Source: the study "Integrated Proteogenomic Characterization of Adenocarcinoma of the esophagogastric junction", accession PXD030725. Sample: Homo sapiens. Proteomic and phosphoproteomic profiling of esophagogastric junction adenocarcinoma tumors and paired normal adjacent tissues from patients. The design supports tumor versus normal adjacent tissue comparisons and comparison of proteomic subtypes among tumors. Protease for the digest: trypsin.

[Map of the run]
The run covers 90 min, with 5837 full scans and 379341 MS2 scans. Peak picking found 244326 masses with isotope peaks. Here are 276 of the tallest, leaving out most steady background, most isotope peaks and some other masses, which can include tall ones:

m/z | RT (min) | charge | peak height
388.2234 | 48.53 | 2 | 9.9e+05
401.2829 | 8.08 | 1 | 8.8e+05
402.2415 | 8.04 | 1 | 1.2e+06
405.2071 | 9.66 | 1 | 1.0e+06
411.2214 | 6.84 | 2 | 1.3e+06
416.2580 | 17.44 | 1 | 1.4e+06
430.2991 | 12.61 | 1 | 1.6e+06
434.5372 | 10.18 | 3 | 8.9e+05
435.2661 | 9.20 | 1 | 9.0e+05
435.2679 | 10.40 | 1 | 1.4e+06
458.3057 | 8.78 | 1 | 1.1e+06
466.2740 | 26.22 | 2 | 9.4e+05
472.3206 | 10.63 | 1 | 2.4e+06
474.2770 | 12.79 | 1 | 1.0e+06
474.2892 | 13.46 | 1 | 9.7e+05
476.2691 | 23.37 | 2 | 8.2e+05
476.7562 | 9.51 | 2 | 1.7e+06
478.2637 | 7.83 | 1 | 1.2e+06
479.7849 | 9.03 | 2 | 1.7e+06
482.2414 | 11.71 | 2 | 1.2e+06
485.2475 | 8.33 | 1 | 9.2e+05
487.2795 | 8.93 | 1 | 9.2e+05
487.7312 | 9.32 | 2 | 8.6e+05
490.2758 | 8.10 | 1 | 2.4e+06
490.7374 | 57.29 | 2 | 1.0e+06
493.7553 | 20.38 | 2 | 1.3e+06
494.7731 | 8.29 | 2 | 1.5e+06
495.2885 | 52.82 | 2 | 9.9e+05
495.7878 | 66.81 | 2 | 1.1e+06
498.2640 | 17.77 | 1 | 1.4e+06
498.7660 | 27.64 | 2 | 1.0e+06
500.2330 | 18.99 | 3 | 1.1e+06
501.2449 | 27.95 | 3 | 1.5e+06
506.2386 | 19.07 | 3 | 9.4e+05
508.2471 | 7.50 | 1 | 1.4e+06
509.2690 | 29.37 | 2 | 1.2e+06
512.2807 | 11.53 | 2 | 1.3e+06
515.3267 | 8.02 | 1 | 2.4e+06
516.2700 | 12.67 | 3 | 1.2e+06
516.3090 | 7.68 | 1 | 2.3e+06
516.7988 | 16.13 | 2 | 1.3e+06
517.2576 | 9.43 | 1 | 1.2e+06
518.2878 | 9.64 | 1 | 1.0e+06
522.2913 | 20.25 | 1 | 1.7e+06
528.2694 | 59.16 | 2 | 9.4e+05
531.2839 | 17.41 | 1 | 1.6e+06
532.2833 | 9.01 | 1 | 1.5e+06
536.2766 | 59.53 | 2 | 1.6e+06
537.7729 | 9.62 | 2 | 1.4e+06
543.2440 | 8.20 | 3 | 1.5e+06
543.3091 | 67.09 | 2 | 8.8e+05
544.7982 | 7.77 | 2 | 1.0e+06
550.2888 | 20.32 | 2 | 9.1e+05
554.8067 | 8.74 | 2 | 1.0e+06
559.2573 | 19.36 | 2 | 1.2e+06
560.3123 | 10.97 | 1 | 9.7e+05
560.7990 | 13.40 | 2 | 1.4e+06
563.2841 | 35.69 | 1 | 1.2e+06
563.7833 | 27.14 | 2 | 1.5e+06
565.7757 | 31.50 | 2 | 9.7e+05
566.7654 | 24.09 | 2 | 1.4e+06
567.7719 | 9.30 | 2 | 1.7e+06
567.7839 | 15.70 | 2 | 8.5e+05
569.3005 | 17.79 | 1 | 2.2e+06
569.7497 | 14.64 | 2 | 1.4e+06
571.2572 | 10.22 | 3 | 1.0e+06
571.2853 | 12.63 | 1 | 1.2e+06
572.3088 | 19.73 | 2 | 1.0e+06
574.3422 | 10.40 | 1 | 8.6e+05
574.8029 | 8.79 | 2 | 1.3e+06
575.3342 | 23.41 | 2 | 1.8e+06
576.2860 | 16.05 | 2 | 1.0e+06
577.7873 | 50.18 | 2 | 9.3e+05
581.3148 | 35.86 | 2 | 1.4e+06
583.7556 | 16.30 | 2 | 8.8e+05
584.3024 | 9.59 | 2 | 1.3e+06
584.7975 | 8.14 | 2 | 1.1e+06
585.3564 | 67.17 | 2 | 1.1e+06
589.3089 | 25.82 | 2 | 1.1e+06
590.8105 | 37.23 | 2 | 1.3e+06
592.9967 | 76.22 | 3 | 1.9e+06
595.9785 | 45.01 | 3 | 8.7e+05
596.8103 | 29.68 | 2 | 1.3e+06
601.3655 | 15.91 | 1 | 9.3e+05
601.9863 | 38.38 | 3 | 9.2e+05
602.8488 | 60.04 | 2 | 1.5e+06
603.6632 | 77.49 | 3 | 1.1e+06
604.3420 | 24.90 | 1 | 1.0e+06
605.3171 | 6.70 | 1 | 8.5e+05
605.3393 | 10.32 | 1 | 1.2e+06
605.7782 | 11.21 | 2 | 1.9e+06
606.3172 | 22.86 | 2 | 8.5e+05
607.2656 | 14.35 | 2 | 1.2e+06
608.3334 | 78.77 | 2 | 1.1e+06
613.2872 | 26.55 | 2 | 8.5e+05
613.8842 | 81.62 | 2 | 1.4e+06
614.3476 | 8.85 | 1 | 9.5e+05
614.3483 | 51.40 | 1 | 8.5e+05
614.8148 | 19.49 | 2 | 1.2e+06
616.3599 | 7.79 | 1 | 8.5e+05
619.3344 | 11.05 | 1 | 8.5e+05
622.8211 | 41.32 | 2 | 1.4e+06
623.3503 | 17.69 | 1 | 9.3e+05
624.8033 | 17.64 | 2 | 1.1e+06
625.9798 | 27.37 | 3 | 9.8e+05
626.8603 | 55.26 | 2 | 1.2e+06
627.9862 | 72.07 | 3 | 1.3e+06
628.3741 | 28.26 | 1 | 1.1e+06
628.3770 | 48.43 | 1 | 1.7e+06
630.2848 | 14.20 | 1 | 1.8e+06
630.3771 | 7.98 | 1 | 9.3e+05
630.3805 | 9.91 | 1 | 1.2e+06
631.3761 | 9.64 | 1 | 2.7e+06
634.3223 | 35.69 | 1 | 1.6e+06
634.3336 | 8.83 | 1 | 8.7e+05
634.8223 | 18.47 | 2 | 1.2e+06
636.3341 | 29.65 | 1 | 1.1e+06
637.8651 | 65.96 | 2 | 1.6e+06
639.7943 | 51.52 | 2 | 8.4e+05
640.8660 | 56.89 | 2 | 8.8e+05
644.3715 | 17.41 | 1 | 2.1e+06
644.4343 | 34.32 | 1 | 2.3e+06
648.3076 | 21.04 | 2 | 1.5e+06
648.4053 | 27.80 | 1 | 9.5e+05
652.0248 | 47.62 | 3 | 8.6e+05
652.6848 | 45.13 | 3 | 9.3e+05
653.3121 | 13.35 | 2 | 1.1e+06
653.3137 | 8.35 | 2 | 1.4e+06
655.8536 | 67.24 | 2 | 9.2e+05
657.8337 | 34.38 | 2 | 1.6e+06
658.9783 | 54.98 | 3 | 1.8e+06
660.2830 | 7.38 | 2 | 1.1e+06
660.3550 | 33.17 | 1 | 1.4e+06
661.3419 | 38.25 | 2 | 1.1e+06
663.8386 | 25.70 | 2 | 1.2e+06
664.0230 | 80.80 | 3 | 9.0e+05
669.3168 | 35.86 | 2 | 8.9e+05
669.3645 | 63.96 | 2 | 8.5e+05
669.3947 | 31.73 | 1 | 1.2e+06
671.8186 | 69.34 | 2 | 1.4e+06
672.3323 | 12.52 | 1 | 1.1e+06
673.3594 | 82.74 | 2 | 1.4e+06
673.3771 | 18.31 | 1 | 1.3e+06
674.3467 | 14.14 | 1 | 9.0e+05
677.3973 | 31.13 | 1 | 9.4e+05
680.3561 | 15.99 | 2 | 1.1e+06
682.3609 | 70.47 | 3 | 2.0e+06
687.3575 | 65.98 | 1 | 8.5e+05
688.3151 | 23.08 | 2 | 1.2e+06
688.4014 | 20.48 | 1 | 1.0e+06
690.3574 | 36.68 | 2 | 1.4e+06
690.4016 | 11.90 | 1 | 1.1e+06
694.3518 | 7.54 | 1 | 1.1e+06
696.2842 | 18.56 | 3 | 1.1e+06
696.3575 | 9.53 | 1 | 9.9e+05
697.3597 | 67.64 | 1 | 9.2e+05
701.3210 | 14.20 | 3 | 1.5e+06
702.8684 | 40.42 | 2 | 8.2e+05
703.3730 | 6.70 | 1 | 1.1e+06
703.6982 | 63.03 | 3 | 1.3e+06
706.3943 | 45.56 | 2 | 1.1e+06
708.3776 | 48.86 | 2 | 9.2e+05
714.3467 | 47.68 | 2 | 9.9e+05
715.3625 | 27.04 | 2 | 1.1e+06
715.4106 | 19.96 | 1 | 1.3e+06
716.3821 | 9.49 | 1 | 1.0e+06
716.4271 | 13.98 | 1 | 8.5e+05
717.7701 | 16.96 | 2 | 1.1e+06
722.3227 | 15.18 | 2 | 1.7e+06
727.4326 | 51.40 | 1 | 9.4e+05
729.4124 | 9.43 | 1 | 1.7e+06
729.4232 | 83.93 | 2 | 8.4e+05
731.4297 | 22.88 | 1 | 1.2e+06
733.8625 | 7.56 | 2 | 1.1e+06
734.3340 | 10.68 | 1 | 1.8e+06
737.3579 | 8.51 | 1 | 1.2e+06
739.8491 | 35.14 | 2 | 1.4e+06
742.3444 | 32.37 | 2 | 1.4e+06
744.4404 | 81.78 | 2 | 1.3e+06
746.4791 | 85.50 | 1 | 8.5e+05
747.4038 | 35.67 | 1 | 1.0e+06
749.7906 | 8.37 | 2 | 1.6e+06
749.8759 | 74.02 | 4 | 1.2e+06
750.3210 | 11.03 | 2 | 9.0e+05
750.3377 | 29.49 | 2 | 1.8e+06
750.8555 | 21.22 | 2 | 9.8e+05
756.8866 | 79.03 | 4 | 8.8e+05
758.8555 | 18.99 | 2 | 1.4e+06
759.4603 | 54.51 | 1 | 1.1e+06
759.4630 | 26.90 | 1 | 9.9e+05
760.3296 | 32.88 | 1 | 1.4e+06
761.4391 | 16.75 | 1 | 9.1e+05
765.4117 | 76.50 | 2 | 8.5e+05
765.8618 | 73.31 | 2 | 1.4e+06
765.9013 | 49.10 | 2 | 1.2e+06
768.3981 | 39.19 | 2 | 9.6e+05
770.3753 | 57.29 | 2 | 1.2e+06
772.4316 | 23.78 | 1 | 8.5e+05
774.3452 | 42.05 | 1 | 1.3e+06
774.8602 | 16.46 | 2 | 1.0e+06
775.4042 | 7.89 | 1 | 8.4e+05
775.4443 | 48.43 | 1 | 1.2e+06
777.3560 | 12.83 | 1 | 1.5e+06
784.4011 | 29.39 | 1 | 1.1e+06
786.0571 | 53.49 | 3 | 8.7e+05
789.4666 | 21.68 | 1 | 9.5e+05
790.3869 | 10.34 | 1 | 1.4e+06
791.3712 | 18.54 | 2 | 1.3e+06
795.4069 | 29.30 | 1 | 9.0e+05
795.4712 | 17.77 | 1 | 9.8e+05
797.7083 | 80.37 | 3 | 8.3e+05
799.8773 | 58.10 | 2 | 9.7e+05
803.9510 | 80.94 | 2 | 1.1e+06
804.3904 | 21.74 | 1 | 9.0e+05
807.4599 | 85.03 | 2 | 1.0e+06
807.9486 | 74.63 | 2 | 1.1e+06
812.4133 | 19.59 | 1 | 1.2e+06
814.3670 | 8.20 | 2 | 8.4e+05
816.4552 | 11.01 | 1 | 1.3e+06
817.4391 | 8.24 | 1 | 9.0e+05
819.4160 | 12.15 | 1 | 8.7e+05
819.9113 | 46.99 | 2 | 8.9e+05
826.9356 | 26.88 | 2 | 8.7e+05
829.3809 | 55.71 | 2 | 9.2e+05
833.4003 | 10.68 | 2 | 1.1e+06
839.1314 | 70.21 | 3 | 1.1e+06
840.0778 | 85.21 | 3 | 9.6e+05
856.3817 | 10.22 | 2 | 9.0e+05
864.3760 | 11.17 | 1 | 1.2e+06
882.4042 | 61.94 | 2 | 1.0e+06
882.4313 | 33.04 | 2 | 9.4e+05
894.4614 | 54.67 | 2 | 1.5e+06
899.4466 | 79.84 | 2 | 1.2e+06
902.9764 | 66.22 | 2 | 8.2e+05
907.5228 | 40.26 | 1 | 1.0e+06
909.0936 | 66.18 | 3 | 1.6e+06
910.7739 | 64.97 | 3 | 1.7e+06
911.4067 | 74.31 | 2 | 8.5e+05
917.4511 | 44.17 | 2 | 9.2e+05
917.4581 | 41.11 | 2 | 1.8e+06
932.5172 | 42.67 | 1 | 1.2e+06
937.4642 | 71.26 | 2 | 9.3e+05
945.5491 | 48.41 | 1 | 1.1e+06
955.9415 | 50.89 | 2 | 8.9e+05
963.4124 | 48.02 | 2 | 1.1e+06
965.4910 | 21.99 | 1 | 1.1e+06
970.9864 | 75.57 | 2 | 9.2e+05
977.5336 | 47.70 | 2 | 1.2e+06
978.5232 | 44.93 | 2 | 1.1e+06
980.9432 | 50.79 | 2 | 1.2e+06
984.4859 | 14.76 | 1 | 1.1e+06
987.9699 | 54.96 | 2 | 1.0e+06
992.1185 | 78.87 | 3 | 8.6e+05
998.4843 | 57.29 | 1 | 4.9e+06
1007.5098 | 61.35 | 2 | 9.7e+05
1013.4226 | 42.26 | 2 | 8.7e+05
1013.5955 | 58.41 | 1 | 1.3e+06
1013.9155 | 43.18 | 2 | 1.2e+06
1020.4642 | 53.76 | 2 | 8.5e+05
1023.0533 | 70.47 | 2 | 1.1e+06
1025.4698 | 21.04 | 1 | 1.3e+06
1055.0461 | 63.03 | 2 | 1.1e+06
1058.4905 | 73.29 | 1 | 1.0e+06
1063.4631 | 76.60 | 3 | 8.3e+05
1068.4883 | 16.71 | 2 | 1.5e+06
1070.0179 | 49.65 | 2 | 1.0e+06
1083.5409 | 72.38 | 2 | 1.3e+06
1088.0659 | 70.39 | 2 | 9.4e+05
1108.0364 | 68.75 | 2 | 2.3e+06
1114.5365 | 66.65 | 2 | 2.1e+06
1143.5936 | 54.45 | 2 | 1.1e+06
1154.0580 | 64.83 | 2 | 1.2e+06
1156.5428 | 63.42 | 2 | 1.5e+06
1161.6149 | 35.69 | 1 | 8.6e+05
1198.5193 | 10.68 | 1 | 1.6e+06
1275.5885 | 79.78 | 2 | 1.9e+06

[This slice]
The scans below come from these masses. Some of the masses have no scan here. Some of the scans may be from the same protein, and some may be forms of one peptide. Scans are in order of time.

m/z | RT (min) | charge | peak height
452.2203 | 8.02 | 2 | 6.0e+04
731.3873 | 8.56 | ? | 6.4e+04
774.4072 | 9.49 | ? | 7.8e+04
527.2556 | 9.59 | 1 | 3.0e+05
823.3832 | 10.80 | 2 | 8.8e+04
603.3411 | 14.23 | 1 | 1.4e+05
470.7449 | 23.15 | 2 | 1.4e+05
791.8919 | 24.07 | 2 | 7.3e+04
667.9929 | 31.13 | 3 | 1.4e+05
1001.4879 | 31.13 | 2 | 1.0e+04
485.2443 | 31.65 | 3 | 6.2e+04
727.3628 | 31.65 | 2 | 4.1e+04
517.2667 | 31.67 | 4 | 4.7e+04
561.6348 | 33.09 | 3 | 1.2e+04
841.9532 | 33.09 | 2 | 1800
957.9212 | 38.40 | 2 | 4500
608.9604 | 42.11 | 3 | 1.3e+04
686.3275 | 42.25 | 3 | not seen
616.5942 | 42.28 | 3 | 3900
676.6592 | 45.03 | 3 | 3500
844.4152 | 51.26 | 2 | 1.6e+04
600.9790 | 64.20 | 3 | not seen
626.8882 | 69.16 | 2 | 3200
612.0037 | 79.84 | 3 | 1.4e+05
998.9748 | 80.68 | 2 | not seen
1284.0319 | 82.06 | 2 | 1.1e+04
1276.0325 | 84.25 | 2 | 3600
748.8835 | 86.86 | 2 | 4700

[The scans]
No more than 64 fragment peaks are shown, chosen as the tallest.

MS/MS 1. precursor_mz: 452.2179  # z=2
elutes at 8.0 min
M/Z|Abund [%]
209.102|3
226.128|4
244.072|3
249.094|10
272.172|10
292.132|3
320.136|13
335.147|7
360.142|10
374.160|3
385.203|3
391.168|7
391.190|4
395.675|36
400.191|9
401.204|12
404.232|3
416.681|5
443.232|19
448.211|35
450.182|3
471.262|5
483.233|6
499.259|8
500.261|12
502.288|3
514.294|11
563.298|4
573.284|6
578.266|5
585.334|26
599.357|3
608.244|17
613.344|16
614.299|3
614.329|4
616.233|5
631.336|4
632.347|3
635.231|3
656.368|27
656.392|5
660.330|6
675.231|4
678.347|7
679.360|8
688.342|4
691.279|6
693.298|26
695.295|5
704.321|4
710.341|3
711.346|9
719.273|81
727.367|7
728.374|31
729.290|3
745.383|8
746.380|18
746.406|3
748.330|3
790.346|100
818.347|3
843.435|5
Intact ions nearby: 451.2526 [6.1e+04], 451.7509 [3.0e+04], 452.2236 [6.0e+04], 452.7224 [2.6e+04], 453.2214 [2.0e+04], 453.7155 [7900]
Peptide: IVT(-h2o)C(cam)GTDR
Match probability: 0.90
From: Actin-related protein 2/3 complex subunit 1B (ARPC1B, O15143)
Fragment matches:
mz,ion
374.16,y3-NH3
391.19,y3
395.68,y7++
448.21,y4
608.24,y5
614.30,b6
691.28,y6
790.35,y7

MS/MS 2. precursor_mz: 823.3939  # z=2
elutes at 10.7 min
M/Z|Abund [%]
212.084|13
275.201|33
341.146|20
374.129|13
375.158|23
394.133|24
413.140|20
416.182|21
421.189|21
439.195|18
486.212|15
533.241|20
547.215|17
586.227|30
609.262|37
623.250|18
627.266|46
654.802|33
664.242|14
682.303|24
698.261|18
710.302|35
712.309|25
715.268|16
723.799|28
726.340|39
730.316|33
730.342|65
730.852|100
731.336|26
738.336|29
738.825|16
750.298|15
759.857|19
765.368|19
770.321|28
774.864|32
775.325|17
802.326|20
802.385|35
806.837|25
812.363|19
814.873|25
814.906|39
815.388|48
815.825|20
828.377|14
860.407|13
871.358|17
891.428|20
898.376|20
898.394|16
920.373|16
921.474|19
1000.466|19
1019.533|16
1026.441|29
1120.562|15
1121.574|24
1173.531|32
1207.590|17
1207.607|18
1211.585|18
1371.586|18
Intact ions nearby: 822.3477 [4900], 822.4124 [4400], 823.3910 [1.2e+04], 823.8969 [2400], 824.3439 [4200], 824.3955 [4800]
Peptide: VSHDSTVC(cam)LADADKK
Match probability: 0.60
Could also be: another sequence or form (confidence 0.40)
From: Actin-related protein 2/3 complex subunit 1B (ARPC1B, O15143), if the peptide is right
Fragment matches:
mz,ion
421.19,b4-H2O
439.20,b4
609.26,b6-H2O
627.27,b6
726.34,b7
730.34,y13++
814.87,parent-NH3++
1019.53,y9
1120.56,y10
1207.61,y11
1371.59,b13

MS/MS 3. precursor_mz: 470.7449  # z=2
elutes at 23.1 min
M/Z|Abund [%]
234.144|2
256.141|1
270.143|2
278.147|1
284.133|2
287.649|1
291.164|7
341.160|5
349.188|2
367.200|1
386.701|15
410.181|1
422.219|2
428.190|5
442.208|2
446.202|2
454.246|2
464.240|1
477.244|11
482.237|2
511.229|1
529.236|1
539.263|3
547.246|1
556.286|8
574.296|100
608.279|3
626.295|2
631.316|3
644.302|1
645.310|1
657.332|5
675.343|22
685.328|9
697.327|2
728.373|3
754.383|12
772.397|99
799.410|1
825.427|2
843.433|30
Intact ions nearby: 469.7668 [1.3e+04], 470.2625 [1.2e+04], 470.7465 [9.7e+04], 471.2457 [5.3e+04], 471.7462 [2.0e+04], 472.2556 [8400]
Peptide: PAPTPWGSK
Match probability: 0.99
From: Actin-related protein 2/3 complex subunit 1B (ARPC1B, O15143)
Fragment matches:
mz,ion
234.14,y2
270.14,int. APT
287.65,y5++
291.16,y3
341.16,int. PWG
349.19,b4-H2O
367.20,b4
386.70,y7++
422.22,y8++
428.19,int. PWGS
442.21,int. TPWG
477.24,y4
482.24,int. PTPW
539.26,int. PTPWG
556.29,y5-H2O
574.30,y5
626.30,int. PTPWGS
657.33,y6-H2O
675.34,y6
754.38,y7-H2O
772.40,y7
825.43,y8-H2O
843.43,y8

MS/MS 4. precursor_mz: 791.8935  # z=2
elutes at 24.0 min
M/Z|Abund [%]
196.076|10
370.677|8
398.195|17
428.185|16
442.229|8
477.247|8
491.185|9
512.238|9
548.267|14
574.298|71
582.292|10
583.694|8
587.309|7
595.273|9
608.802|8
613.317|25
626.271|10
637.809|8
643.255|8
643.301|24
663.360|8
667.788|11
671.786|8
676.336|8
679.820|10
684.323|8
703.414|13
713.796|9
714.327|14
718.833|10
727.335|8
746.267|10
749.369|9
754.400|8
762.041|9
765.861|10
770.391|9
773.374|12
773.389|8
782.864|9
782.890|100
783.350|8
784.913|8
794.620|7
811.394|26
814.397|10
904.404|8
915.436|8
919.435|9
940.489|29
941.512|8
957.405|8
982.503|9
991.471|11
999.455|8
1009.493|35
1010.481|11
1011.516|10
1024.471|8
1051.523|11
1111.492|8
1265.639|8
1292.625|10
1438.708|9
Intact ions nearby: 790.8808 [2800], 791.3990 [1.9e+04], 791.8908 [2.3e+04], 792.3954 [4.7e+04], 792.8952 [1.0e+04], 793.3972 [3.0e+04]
Against scan 3, the neutral mass is about 642.30 Da heavier. The peaks in common include that scan's y4 and y5. Moved by the same mass: that scan's b4 to 1009.49 (b9 here).
Peptide: EVEERPAPTPWGSK
Match probability: 0.99
From: Actin-related protein 2/3 complex subunit 1B (ARPC1B, O15143)
Fragment matches:
mz,ion
477.25,y4
574.30,y5
613.32,y11++
626.27,b5-NH3
637.81,b11-H2O++
643.30,b5
718.83,b13++
782.89,parent-H2O++
811.39,b7
940.49,y9
991.47,b9-H2O
1009.49,b9
1292.63,b11

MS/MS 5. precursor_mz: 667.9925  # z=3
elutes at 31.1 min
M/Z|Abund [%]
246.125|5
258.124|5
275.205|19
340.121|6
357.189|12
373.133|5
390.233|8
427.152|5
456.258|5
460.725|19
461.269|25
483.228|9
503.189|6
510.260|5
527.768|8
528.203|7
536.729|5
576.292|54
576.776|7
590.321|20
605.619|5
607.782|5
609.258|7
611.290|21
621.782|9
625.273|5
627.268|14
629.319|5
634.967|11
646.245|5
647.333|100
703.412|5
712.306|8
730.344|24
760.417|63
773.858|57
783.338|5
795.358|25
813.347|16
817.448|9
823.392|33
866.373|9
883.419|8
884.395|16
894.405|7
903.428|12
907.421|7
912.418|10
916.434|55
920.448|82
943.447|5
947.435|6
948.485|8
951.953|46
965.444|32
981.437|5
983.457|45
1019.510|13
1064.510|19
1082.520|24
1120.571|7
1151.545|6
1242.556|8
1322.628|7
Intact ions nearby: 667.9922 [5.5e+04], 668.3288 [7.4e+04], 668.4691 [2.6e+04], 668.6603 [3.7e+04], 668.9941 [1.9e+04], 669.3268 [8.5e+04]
Peptide: VAWVSHDSTVC(cam)LADADKK
Match probability: 0.99
From: Actin-related protein 2/3 complex subunit 1B (ARPC1B, O15143)
Fragment matches:
mz,ion
258.12,int. AW
275.21,y2
340.12,int. SHD
357.19,b3
373.13,int. ADAD
390.23,y3
427.15,int. SHDS
456.26,b4
460.73,y8++
461.27,y4
483.23,b9-H2O++
510.26,y9++
576.29,y5
611.29,y16+++
621.78,b11++
629.32,y6-H2O
634.97,y17+++
647.33,y6
730.34,y13++
760.42,y7
773.86,y14++
823.39,y15++
903.43,y8-NH3
907.42,y16-H2O++
916.43,y16++
920.45,y8
943.45,y17-NH3++
951.95,y17++
965.44,b9-H2O
983.46,b9
1019.51,y9
1064.51,b10-H2O
1082.52,b10
1120.57,y10
1242.56,b11
1322.63,y12

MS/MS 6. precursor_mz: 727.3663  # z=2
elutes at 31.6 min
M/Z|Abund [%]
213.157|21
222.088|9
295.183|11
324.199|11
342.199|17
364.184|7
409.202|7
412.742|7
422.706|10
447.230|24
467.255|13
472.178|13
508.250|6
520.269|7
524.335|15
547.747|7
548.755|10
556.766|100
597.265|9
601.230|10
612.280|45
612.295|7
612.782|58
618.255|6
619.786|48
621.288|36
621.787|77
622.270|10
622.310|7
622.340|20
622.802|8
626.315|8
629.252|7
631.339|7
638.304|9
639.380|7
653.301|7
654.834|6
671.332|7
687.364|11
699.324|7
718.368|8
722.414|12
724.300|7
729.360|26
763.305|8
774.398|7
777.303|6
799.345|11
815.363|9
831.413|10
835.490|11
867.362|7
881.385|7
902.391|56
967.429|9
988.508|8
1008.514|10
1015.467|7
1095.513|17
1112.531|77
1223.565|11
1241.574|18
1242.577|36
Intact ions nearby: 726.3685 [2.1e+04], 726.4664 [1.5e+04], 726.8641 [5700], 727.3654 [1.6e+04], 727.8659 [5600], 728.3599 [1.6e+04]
Peptide: LVEPISC(cam)HAWNK
Match probability: 0.99
From: Actin-related protein 2/3 complex subunit 1B (ARPC1B, O15143)
Fragment matches:
mz,ion
213.16,b2
342.20,b3
447.23,y3
508.25,y8++
556.77,y9++
612.28,y10-H2O++
612.78,y10-NH3++
621.29,y10++
638.30,y5-NH3
639.38,b6
718.37,parent-H2O++
815.36,y6
902.39,y7
1015.47,y8
1095.51,y9-NH3
1112.53,y9
1223.57,y10-H2O
1241.57,y10

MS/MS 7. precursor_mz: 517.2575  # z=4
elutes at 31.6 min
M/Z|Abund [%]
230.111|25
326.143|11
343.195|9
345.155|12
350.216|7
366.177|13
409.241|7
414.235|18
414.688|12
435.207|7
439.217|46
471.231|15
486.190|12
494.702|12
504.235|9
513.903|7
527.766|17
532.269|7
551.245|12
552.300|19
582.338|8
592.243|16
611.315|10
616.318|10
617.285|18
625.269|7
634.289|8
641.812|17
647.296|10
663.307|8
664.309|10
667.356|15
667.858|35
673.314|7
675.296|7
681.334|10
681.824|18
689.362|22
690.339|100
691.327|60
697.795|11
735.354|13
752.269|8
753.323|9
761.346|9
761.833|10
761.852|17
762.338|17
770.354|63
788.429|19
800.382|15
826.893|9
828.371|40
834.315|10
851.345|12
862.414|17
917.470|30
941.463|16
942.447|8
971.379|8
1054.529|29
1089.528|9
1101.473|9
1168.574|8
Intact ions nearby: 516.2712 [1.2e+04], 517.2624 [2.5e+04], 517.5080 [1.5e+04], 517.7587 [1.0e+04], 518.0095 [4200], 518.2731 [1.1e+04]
Peptide: TQIAIC(cam)PNNHEVHIYEK
Match probability: 0.99
From: Actin-related protein 2/3 complex subunit 1B (ARPC1B, O15143)
Fragment matches:
mz,ion
230.11,b2
326.14,int. PNN
343.20,b3
350.22,int. VHI
366.18,int. HEV
414.24,b4
439.22,y3
513.90,y12+++
527.77,y8++
552.30,y4
592.24,int. PNNHE
641.81,y10++
681.33,y11-H2O++
681.82,y11-NH3++
689.36,y5
690.34,y11++
761.35,y12-H2O++
761.83,y12-NH3++
761.85,y12-H2O++ isotope
762.34,y12-NH3++ isotope
770.35,y12++
788.43,y6
826.89,y13++
862.41,y14++
917.47,y7
1054.53,y8
1168.57,y9

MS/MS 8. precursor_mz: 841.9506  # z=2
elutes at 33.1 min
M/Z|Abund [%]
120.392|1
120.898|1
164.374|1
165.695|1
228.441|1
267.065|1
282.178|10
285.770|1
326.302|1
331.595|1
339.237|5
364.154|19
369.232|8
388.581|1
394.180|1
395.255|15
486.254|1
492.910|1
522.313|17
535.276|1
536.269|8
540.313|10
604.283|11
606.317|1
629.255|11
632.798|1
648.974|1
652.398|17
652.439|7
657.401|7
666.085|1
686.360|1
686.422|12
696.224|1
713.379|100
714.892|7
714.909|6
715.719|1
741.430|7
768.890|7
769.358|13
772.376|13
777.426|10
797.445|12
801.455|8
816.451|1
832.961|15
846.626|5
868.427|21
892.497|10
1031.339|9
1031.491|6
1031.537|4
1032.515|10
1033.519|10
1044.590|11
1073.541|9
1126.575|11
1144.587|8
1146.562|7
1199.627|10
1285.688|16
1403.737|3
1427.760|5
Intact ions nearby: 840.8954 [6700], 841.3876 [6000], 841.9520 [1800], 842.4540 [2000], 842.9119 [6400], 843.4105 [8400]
Peptide: EKPLALYVFSHNHK
Match probability: 0.99
From: Aldehyde dehydrogenase family 3 member A2 (ALDH3A2, P51648)
Fragment matches:
mz,ion
282.18,int. PLA
339.24,int. KPL
535.28,y4
604.28,y5-H2O
652.40,b6
713.38,y12++
768.89,b13++
769.36,y6
777.43,y13++
797.45,b7-H2O
832.96,parent-H2O++
868.43,y7
1031.49,y8
1044.59,b9-NH3
1126.58,y9-H2O
1144.59,y9
1285.69,b11

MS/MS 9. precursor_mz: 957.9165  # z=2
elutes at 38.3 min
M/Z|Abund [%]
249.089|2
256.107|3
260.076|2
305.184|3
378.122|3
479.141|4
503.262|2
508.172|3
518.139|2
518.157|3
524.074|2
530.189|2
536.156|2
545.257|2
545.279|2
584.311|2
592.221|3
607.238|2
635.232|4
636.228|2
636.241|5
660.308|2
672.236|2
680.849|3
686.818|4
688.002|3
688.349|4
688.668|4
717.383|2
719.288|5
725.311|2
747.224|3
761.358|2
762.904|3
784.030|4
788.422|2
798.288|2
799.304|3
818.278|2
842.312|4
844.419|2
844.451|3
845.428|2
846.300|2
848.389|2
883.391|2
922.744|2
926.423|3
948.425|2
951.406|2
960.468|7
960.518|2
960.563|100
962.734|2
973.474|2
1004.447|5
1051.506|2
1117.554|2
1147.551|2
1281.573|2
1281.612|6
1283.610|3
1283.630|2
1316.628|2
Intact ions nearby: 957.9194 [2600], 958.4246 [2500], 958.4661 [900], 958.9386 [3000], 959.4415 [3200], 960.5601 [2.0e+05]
Peptide: M(ox)EDSGVYLC(cam)EGINQAGR
Match probability: 0.90
From: Vascular cell adhesion protein 1 (VCAM1, P19320)
Fragment matches:
mz,ion
249.09,a2
479.14,b4
518.16,b5-H2O
536.16,b5
545.28,y5
607.24,a6
635.23,b6
798.29,b7
844.42,y8
1004.45,y9
1117.55,y10

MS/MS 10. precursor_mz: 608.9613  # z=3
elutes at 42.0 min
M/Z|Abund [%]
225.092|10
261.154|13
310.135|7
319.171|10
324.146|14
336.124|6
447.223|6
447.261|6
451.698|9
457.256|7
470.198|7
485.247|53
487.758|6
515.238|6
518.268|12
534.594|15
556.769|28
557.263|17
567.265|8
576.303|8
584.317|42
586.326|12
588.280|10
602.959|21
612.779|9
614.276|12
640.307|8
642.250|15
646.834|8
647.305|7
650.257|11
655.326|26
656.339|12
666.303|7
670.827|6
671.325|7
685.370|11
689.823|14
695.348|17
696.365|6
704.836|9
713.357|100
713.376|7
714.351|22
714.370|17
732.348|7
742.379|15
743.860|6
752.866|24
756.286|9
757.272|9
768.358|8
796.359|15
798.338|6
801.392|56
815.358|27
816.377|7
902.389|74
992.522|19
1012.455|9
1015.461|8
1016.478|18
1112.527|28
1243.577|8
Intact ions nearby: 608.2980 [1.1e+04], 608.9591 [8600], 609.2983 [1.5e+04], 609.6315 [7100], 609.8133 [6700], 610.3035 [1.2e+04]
Relative to scan 6, the neutral mass is about 371.14 Da heavier. The peaks in common include that scan's y6, y7, y9 and y9++. Moved by the same mass: scan 6's b3 to 713.36 (b6 here).
Peptide: HSFLVEPISC(cam)HAWNK
Match probability: 0.99
From: Actin-related protein 2/3 complex subunit 1B (ARPC1B, O15143)
Fragment matches:
mz,ion
261.15,y2
447.26,int. SFLV
451.70,y7++
457.26,a4
485.25,b4
518.27,y4
556.77,y9++
584.32,b5
602.96,parent-H2O+++
612.78,y10-NH3++
655.33,y5
666.30,int. PISC(cam)HA
670.83,y11++
671.33,y11++ isotope
689.82,b12++
695.35,b6-H2O
713.36,b6
798.34,y6-NH3
815.36,y6
902.39,y7
992.52,b9-H2O
1112.53,y9

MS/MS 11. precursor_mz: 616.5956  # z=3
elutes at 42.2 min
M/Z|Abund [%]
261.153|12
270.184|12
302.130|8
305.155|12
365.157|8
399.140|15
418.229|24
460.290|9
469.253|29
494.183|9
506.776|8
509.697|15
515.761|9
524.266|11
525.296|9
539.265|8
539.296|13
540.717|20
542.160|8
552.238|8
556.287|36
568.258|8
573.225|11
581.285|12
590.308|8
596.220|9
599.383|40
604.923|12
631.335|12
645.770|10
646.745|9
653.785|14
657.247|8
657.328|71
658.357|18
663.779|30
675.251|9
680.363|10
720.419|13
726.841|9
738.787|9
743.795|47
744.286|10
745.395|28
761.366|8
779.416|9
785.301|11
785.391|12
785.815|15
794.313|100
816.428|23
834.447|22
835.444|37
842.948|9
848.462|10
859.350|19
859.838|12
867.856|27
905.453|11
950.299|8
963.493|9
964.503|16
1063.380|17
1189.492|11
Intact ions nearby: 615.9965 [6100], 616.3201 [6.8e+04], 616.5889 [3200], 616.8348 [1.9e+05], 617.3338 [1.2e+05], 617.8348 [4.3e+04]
Peptide: LFTC(cam)HEDC(cam)QTSFFR
Match probability: 0.99
From: Pleckstrin homology domain-containing family M member 2 (PLEKHM2, Q8IWE5)
Fragment matches:
mz,ion
305.16,y2-NH3
399.14,int. TC(cam)H
469.25,y3
539.27,y4-NH3
556.29,y4
596.22,b9++
646.75,b10++
657.33,y5
663.78,y10++
743.80,y11++
785.30,y12-H2O++
785.39,y6
785.82,y12-NH3++
794.31,y12++
859.35,y13-NH3++
867.86,y13++
1063.38,b8
1189.49,y9
Likely also present: GVLFASGQNLAR, charge 2, m/z 616.84; its peaks: y6 658.36, y7 745.40, y8 816.43, y9 963.49

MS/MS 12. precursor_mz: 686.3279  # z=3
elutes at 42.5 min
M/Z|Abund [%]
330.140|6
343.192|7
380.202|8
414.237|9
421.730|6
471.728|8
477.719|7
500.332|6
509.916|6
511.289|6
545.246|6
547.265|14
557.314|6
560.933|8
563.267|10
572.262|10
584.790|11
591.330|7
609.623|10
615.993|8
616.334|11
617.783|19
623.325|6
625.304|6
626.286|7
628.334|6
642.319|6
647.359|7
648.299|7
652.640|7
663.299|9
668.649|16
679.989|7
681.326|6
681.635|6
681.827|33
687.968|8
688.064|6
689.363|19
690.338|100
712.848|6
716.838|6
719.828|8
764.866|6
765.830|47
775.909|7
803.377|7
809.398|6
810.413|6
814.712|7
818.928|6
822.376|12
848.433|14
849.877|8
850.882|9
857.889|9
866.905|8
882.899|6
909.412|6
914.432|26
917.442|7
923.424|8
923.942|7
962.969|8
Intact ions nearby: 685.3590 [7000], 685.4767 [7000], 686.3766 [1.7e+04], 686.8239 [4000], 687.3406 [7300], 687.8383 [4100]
Peptide: TQIAIC(triox)PNNHEVHIYEK
Match probability: 0.40
Could also be: another sequence or form (confidence 0.60)
From: Actin-related protein 2/3 complex subunit 1B (ARPC1B, O15143), if the peptide is right
Fragment matches:
mz,ion
343.19,b3
414.24,b4
572.26,y14+++
584.79,y9++
626.29,b11-H2O++
681.33,y11-H2O++
681.83,y11-NH3++
689.36,y5
690.34,y11++
765.83,y12++
822.38,y13++
857.89,y14++
882.90,b15-NH3++
914.43,y15++

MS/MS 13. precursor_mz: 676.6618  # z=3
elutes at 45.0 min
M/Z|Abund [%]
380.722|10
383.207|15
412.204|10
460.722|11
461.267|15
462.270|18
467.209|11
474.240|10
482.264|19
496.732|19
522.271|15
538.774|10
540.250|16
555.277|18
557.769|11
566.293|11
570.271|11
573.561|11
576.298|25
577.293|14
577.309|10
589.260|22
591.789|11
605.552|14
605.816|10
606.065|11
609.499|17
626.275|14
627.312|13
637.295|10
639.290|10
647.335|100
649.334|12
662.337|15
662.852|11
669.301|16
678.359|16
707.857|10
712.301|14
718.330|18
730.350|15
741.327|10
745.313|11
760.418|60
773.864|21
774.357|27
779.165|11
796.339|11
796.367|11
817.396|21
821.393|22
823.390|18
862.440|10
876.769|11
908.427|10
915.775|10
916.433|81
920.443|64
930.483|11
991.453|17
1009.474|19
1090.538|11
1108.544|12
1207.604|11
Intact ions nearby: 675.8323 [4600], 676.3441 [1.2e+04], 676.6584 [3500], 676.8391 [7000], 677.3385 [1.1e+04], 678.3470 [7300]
Relative to scan 5, this peptide measures about 26.01 Da heavier. The peaks in common include that scan's y6, y7, y8, y8++, y13++, y14++, y15++ and y16++. Shifted by that mass: that scan's b3 to 383.21, b9 to 1009.47, b10 to 1108.54.
Peptide: (+26)-VAWVSHDSTVC(cam)LADADKK
Match probability: 0.80
Could also be: another sequence or form (confidence 0.20)
From: Actin-related protein 2/3 complex subunit 1B (ARPC1B, O15143), if the peptide is right
Fragment matches:
mz,ion
383.21,b3
460.72,y8++
461.27,y4
474.24,int. TVC(cam)L
576.30,y5
647.34,y6
730.35,y13++
760.42,y7
773.86,y14++
821.39,b7
823.39,y15++
908.43,b8
916.43,y16++
920.44,y8
991.45,b9-H2O
1009.47,b9
1090.54,b10-H2O
1108.54,b10
1207.60,y11

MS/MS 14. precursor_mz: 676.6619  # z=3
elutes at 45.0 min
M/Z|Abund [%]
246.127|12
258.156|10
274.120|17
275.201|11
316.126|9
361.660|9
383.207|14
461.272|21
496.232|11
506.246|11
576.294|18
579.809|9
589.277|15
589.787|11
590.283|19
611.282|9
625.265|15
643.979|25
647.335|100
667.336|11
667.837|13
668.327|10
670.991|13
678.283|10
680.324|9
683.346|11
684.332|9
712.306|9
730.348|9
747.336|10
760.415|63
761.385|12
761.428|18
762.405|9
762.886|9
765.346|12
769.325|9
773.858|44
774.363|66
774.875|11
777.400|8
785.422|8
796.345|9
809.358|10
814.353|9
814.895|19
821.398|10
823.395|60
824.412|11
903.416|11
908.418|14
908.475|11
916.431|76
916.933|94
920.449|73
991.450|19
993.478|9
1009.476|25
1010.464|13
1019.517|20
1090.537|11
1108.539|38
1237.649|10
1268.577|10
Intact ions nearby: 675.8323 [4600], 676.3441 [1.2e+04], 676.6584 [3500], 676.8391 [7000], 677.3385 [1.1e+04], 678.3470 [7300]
Against scan 5, this peptide measures about 26.01 Da heavier. Shared peaks include that scan's y6, y7, y8, y9, y13++, y14++, y15++ and y16++. Shifted by that mass: scan 5's b3 to 383.21, b9 to 1009.48, b10 to 1108.54, b11 to 1268.58.
Peptide: (+26)-VAWVSHDSTVC(cam)LADADKK
Match probability: 0.75
Could also be: another sequence or form (confidence 0.25)
From: Actin-related protein 2/3 complex subunit 1B (ARPC1B, O15143), if the peptide is right
Fragment matches:
mz,ion
246.13,int. C(cam)L-CO
274.12,int. C(cam)L
383.21,b3
461.27,y4
496.23,b9-H2O++
576.29,y5
647.34,y6
670.99,parent-NH3+++
730.35,y13++
760.42,y7
765.35,y14-NH3++
773.86,y14++
774.36,y14++ isotope
814.90,y15-NH3++
821.40,b7
823.40,y15++
903.42,y8-NH3
908.42,b8
916.43,y16++
916.93,y16++ isotope
920.45,y8
991.45,b9-H2O
1009.48,b9
1019.52,y9
1090.54,b10-H2O
1108.54,b10
1268.58,b11

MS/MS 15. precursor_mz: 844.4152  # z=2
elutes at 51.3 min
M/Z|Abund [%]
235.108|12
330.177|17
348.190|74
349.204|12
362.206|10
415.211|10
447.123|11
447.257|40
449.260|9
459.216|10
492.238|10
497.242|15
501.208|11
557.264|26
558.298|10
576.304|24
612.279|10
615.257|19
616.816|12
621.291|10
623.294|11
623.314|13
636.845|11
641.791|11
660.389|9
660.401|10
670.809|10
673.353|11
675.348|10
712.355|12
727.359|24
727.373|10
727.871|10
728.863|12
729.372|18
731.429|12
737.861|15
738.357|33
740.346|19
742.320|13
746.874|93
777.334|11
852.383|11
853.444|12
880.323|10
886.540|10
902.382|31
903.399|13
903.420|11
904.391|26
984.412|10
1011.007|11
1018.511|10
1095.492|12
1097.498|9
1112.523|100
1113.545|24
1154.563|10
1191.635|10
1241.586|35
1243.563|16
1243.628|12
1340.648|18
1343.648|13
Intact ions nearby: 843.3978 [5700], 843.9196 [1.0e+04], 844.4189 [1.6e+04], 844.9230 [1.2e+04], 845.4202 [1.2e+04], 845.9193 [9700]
Against scan 10, this peptide measures about 137.05 Da lighter. Shared peaks include scan 10's y7 and y9. Moved by the same mass, divided by the ion's charge: scan 10's b6 to 576.30 (b5 here), b12++ to 621.29 (b11++ here).
Peptide: SFLVEPISC(cam)HAWNK
Match probability: 0.99
From: Actin-related protein 2/3 complex subunit 1B (ARPC1B, O15143)
Fragment matches:
mz,ion
235.11,b2
330.18,b3-H2O
348.19,b3
447.26,b4
558.30,b5-H2O
576.30,b5
612.28,y10-H2O++
621.29,b11++
670.81,y11++
673.35,b6
727.37,y12++
727.87,y12++ isotope
902.38,y7
1095.49,y9-NH3
1112.52,y9
1241.59,b11
1340.65,y11

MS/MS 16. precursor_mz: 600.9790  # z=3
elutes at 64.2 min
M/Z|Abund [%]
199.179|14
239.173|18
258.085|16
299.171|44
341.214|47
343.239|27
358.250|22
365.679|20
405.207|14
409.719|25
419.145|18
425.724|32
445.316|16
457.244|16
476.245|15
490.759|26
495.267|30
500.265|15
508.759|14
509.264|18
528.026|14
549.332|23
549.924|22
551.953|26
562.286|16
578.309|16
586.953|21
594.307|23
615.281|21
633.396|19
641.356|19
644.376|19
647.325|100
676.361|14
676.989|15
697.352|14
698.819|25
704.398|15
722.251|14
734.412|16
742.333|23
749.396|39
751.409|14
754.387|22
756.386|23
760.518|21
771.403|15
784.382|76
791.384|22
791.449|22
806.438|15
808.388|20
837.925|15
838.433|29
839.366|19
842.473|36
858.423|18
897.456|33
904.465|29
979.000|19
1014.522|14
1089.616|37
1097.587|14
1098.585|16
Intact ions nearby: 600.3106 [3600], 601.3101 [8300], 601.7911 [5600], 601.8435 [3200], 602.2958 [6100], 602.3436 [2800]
Peptide: KFEDALSLIHSAWQR
Match probability: 0.99
From: Pleckstrin homology domain-containing family M member 2 (PLEKHM2, Q8IWE5)
Fragment matches:
mz,ion
405.21,b3
641.36,y11++
647.33,y5
754.39,y13-H2O++
784.38,y6
791.38,b7
897.46,y7
904.47,b8
1097.59,y9
1098.59,y9 isotope

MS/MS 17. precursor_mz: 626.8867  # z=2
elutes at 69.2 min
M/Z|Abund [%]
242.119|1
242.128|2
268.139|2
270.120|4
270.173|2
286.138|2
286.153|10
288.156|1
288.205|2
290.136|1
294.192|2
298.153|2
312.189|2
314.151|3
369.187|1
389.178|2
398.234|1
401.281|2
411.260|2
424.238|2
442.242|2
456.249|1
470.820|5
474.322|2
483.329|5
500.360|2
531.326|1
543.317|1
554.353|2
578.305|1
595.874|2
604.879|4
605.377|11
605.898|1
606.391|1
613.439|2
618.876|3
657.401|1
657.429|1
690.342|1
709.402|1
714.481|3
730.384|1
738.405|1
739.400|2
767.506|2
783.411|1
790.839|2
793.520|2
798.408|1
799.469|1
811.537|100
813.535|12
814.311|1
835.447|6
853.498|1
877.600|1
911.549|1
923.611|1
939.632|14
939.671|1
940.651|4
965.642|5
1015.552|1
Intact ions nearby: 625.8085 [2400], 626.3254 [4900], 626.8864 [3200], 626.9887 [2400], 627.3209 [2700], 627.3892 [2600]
Peptide: (+26)-TWKPTLVILR
Match probability: 0.75
Could also be: another sequence or form (confidence 0.25)
From: Actin-related protein 2/3 complex subunit 1B (ARPC1B, O15143), if the peptide is right
Fragment matches:
mz,ion
286.15,a2
288.21,y2
312.19,int. PTL
314.15,b2
401.28,y3
411.26,int. PTLV
424.24,b3-H2O
442.24,b3
483.33,y4-NH3
500.36,y4
531.33,b9-NH3++
554.35,y9-H2O++
613.44,y5
714.48,y6
793.52,y7-H2O
811.54,y7
939.63,y8

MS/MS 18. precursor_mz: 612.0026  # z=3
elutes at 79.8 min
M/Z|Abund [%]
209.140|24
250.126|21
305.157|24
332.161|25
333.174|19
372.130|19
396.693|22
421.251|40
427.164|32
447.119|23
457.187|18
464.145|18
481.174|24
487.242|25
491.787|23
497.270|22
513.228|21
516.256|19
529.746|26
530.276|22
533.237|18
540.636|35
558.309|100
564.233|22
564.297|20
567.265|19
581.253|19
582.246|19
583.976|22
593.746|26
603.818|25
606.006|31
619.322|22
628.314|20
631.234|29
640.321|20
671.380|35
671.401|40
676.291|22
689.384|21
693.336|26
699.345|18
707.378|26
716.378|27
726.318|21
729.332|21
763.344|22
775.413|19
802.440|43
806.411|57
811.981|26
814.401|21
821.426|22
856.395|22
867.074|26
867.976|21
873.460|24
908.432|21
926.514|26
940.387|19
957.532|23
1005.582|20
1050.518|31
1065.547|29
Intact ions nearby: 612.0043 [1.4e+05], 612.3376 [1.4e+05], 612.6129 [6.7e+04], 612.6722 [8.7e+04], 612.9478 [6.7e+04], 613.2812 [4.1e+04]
Peptide: VDNNHLLLLMIHVFR
Match probability: 0.99
From: Pleckstrin homology domain-containing family M member 2 (PLEKHM2, Q8IWE5)
Fragment matches:
mz,ion
305.16,y2-NH3
421.25,y3
481.17,int. DNNH
558.31,y4
606.01,parent-H2O+++
671.40,y5
693.34,b6
707.38,b12++
802.44,y6
806.41,b7
867.98,y14++

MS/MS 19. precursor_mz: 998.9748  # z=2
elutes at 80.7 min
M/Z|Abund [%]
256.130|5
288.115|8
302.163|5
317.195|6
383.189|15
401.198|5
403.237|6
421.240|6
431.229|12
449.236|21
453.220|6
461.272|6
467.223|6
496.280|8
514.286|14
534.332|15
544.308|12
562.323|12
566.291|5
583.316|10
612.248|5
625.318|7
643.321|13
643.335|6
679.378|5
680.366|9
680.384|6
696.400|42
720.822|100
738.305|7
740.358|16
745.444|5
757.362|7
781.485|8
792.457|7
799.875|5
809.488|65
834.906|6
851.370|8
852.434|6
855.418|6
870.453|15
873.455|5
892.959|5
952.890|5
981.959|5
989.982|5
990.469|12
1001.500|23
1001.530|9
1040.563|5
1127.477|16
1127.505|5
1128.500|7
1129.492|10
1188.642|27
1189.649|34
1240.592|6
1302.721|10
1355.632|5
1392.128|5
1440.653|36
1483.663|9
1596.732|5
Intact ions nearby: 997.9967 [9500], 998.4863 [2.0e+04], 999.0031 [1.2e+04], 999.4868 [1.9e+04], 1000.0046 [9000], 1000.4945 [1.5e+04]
Peptide: GETILENIEFLEDTDMK
Match probability: 0.99
From: Vascular cell adhesion protein 1 (VCAM1, P19320)
Fragment matches:
mz,ion
288.12,b3
383.19,b4-H2O
401.20,b4
496.28,b5-H2O
514.29,b5
625.32,b6-H2O
643.34,b6
738.31,y6
740.36,b7-NH3
757.36,b7
851.37,y7
852.43,b8-H2O
855.42,y14++
870.45,b8
989.98,parent-H2O++
990.47,parent-NH3++
1127.51,y9
1240.59,y10
1483.66,y12
1596.73,y13

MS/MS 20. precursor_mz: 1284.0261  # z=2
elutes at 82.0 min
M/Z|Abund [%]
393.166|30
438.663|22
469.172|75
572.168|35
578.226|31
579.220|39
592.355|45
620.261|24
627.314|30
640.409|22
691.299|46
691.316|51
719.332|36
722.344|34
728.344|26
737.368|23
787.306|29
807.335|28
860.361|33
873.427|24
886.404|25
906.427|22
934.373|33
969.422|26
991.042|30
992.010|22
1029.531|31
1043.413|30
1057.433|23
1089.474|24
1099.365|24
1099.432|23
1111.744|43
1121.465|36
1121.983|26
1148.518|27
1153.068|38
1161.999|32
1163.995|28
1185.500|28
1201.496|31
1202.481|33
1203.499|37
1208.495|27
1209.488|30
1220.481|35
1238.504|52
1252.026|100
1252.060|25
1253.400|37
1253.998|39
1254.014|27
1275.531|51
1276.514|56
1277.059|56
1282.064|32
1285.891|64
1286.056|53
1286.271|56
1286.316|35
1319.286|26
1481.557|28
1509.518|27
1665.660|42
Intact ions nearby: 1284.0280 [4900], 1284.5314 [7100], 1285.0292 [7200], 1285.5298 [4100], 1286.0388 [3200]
Peptide: M(ox)PFGELMFESSSSC(cam)GWVHGVC(cam)F
Match probability: 0.80
Could also be: MP(ox)FGELMFESSSSC(cam)GWVHGVC(cam)F (confidence 0.10)
From: Actin-related protein 2/3 complex subunit 1B (ARPC1B, O15143)
Fragment matches, taking the likeliest candidate:
mz,ion
578.23,b5
627.31,b6-CH4SO
691.32,b6
969.42,b8
1043.41,b18++
1121.47,y9
1162.00,y20++
1185.50,b10
1201.50,b21++
1208.50,y10
1209.49,y10 isotope
1252.03,parent-CH4SO++
1275.53,parent-NH3++

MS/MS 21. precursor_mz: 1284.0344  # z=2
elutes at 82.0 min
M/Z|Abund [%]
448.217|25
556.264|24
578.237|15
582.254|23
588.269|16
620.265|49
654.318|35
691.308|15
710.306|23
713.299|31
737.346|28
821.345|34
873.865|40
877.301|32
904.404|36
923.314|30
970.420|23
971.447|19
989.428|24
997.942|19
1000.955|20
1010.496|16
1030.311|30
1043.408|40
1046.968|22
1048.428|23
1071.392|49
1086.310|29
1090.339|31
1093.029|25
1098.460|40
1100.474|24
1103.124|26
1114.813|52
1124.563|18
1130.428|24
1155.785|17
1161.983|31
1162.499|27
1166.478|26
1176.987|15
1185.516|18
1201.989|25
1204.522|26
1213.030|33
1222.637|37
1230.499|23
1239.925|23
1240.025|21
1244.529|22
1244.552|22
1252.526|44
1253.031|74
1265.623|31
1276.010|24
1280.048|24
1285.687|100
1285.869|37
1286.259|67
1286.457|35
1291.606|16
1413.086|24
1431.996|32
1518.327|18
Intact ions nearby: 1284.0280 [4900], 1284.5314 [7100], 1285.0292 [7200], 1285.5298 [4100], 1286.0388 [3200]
Peptide: M(ox)PFGELMFESSSSC(cam)GWVHGVC(cam)F
Match probability: 0.25
Could also be: MP(ox)FGELMFESSSSC(cam)GWVHGVC(cam)F (confidence 0.10); another sequence or form (confidence 0.65)
From: Actin-related protein 2/3 complex subunit 1B (ARPC1B, O15143), if the peptide is right
Fragment matches, taking the likeliest candidate:
mz,ion
578.24,b5
691.31,b6
904.40,y7
1098.46,b9
1161.98,y20++
1185.52,b10

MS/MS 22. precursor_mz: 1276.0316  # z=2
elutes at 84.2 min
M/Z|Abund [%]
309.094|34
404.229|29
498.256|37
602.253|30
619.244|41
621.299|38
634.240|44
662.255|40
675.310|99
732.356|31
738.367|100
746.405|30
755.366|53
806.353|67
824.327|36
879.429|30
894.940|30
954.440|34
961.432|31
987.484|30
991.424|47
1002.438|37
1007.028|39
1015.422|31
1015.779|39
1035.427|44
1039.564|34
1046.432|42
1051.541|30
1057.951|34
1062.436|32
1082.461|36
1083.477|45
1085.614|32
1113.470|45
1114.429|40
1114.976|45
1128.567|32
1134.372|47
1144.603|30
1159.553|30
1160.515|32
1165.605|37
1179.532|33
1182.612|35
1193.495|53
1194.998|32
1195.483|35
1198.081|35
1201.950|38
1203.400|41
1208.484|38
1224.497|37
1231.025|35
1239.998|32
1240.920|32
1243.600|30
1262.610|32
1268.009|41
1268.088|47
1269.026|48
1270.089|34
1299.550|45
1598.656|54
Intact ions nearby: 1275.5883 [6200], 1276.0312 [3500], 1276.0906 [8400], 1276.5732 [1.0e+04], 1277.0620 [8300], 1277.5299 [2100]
Peptide: MPFGELMFESSSSC(cam)GWVHGVC(cam)F
Match probability: 0.80
Could also be: another sequence or form (confidence 0.20)
From: Actin-related protein 2/3 complex subunit 1B (ARPC1B, O15143), if the peptide is right
Fragment matches:
mz,ion
675.31,b6
806.35,b7
961.43,y8
1035.43,b18++
1082.46,b9
1113.47,b20++
1193.50,b21++
1208.48,y10

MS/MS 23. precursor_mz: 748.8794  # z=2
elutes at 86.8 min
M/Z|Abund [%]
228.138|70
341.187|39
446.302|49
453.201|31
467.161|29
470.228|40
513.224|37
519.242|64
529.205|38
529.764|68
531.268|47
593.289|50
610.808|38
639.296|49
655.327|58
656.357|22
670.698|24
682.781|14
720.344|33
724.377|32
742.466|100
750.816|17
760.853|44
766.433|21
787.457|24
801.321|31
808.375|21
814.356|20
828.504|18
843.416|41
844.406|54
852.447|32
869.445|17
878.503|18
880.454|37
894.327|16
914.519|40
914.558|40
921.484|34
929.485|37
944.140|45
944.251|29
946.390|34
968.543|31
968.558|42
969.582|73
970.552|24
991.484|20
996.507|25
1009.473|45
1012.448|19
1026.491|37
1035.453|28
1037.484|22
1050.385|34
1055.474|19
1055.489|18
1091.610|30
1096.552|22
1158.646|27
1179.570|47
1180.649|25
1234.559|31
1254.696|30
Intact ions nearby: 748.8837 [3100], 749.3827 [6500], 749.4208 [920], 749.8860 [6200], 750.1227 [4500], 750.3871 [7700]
Peptide: no confident match

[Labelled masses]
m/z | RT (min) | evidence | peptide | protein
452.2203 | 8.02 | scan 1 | IVT(-h2o)C(cam)GTDR | ARPC1B
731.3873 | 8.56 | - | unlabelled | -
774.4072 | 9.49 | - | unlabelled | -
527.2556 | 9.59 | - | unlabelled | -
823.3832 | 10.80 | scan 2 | VSHDSTVC(cam)LADADKK (uncertain) | ARPC1B, if the peptide is right
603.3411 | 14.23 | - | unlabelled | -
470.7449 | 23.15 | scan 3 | PAPTPWGSK | ARPC1B
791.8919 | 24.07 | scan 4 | EVEERPAPTPWGSK | ARPC1B
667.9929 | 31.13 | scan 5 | VAWVSHDSTVC(cam)LADADKK | ARPC1B
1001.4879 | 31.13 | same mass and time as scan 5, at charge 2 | VAWVSHDSTVC(cam)LADADKK | ARPC1B
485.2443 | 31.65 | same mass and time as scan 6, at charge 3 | LVEPISC(cam)HAWNK | ARPC1B
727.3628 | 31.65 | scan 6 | LVEPISC(cam)HAWNK | ARPC1B
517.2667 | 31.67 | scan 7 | TQIAIC(cam)PNNHEVHIYEK | ARPC1B
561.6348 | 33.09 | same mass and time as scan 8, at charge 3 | EKPLALYVFSHNHK | ALDH3A2
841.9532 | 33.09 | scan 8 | EKPLALYVFSHNHK | ALDH3A2
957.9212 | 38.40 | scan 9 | M(ox)EDSGVYLC(cam)EGINQAGR | VCAM1
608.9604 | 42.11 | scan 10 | HSFLVEPISC(cam)HAWNK | ARPC1B
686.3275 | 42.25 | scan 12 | TQIAIC(triox)PNNHEVHIYEK (only a guess) | ARPC1B, if the peptide is right
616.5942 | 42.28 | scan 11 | LFTC(cam)HEDC(cam)QTSFFR | PLEKHM2
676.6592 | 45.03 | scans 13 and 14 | (+26)-VAWVSHDSTVC(cam)LADADKK (uncertain) | ARPC1B, if the peptide is right
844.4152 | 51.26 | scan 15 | SFLVEPISC(cam)HAWNK | ARPC1B
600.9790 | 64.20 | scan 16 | KFEDALSLIHSAWQR | PLEKHM2
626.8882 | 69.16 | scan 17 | (+26)-TWKPTLVILR (uncertain) | ARPC1B, if the peptide is right
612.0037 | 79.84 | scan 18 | VDNNHLLLLMIHVFR | PLEKHM2
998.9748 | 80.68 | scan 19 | GETILENIEFLEDTDMK | VCAM1
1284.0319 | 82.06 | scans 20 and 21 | M(ox)PFGELMFESSSSC(cam)GWVHGVC(cam)F (site uncertain) | ARPC1B
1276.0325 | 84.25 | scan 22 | MPFGELMFESSSSC(cam)GWVHGVC(cam)F (uncertain) | ARPC1B, if the peptide is right
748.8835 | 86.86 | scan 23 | unlabelled | -

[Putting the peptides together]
- Scans 1, 3, 4, 5, 6, 7, 10, 15 and 20: 9 peptides of Actin-related protein 2/3 complex subunit 1B (ARPC1B, O15143). These scans cover residues 4-18, 21-37, 67-74, 175-210 and 217-234 of its 372 residues. Scans 2, 12, 13, 14, 17, 21 and 22 may belong here too.
- Scans 9 and 19: 2 peptides of Vascular cell adhesion protein 1 (VCAM1, P19320). These scans cover residues 443-459 and 571-587 of its 739 residues.
- Scans 11, 16 and 18: 3 peptides of Pleckstrin homology domain-containing family M member 2 (PLEKHM2, Q8IWE5). These scans cover residues 588-602, 898-911 and 990-1004 of its 1019 residues.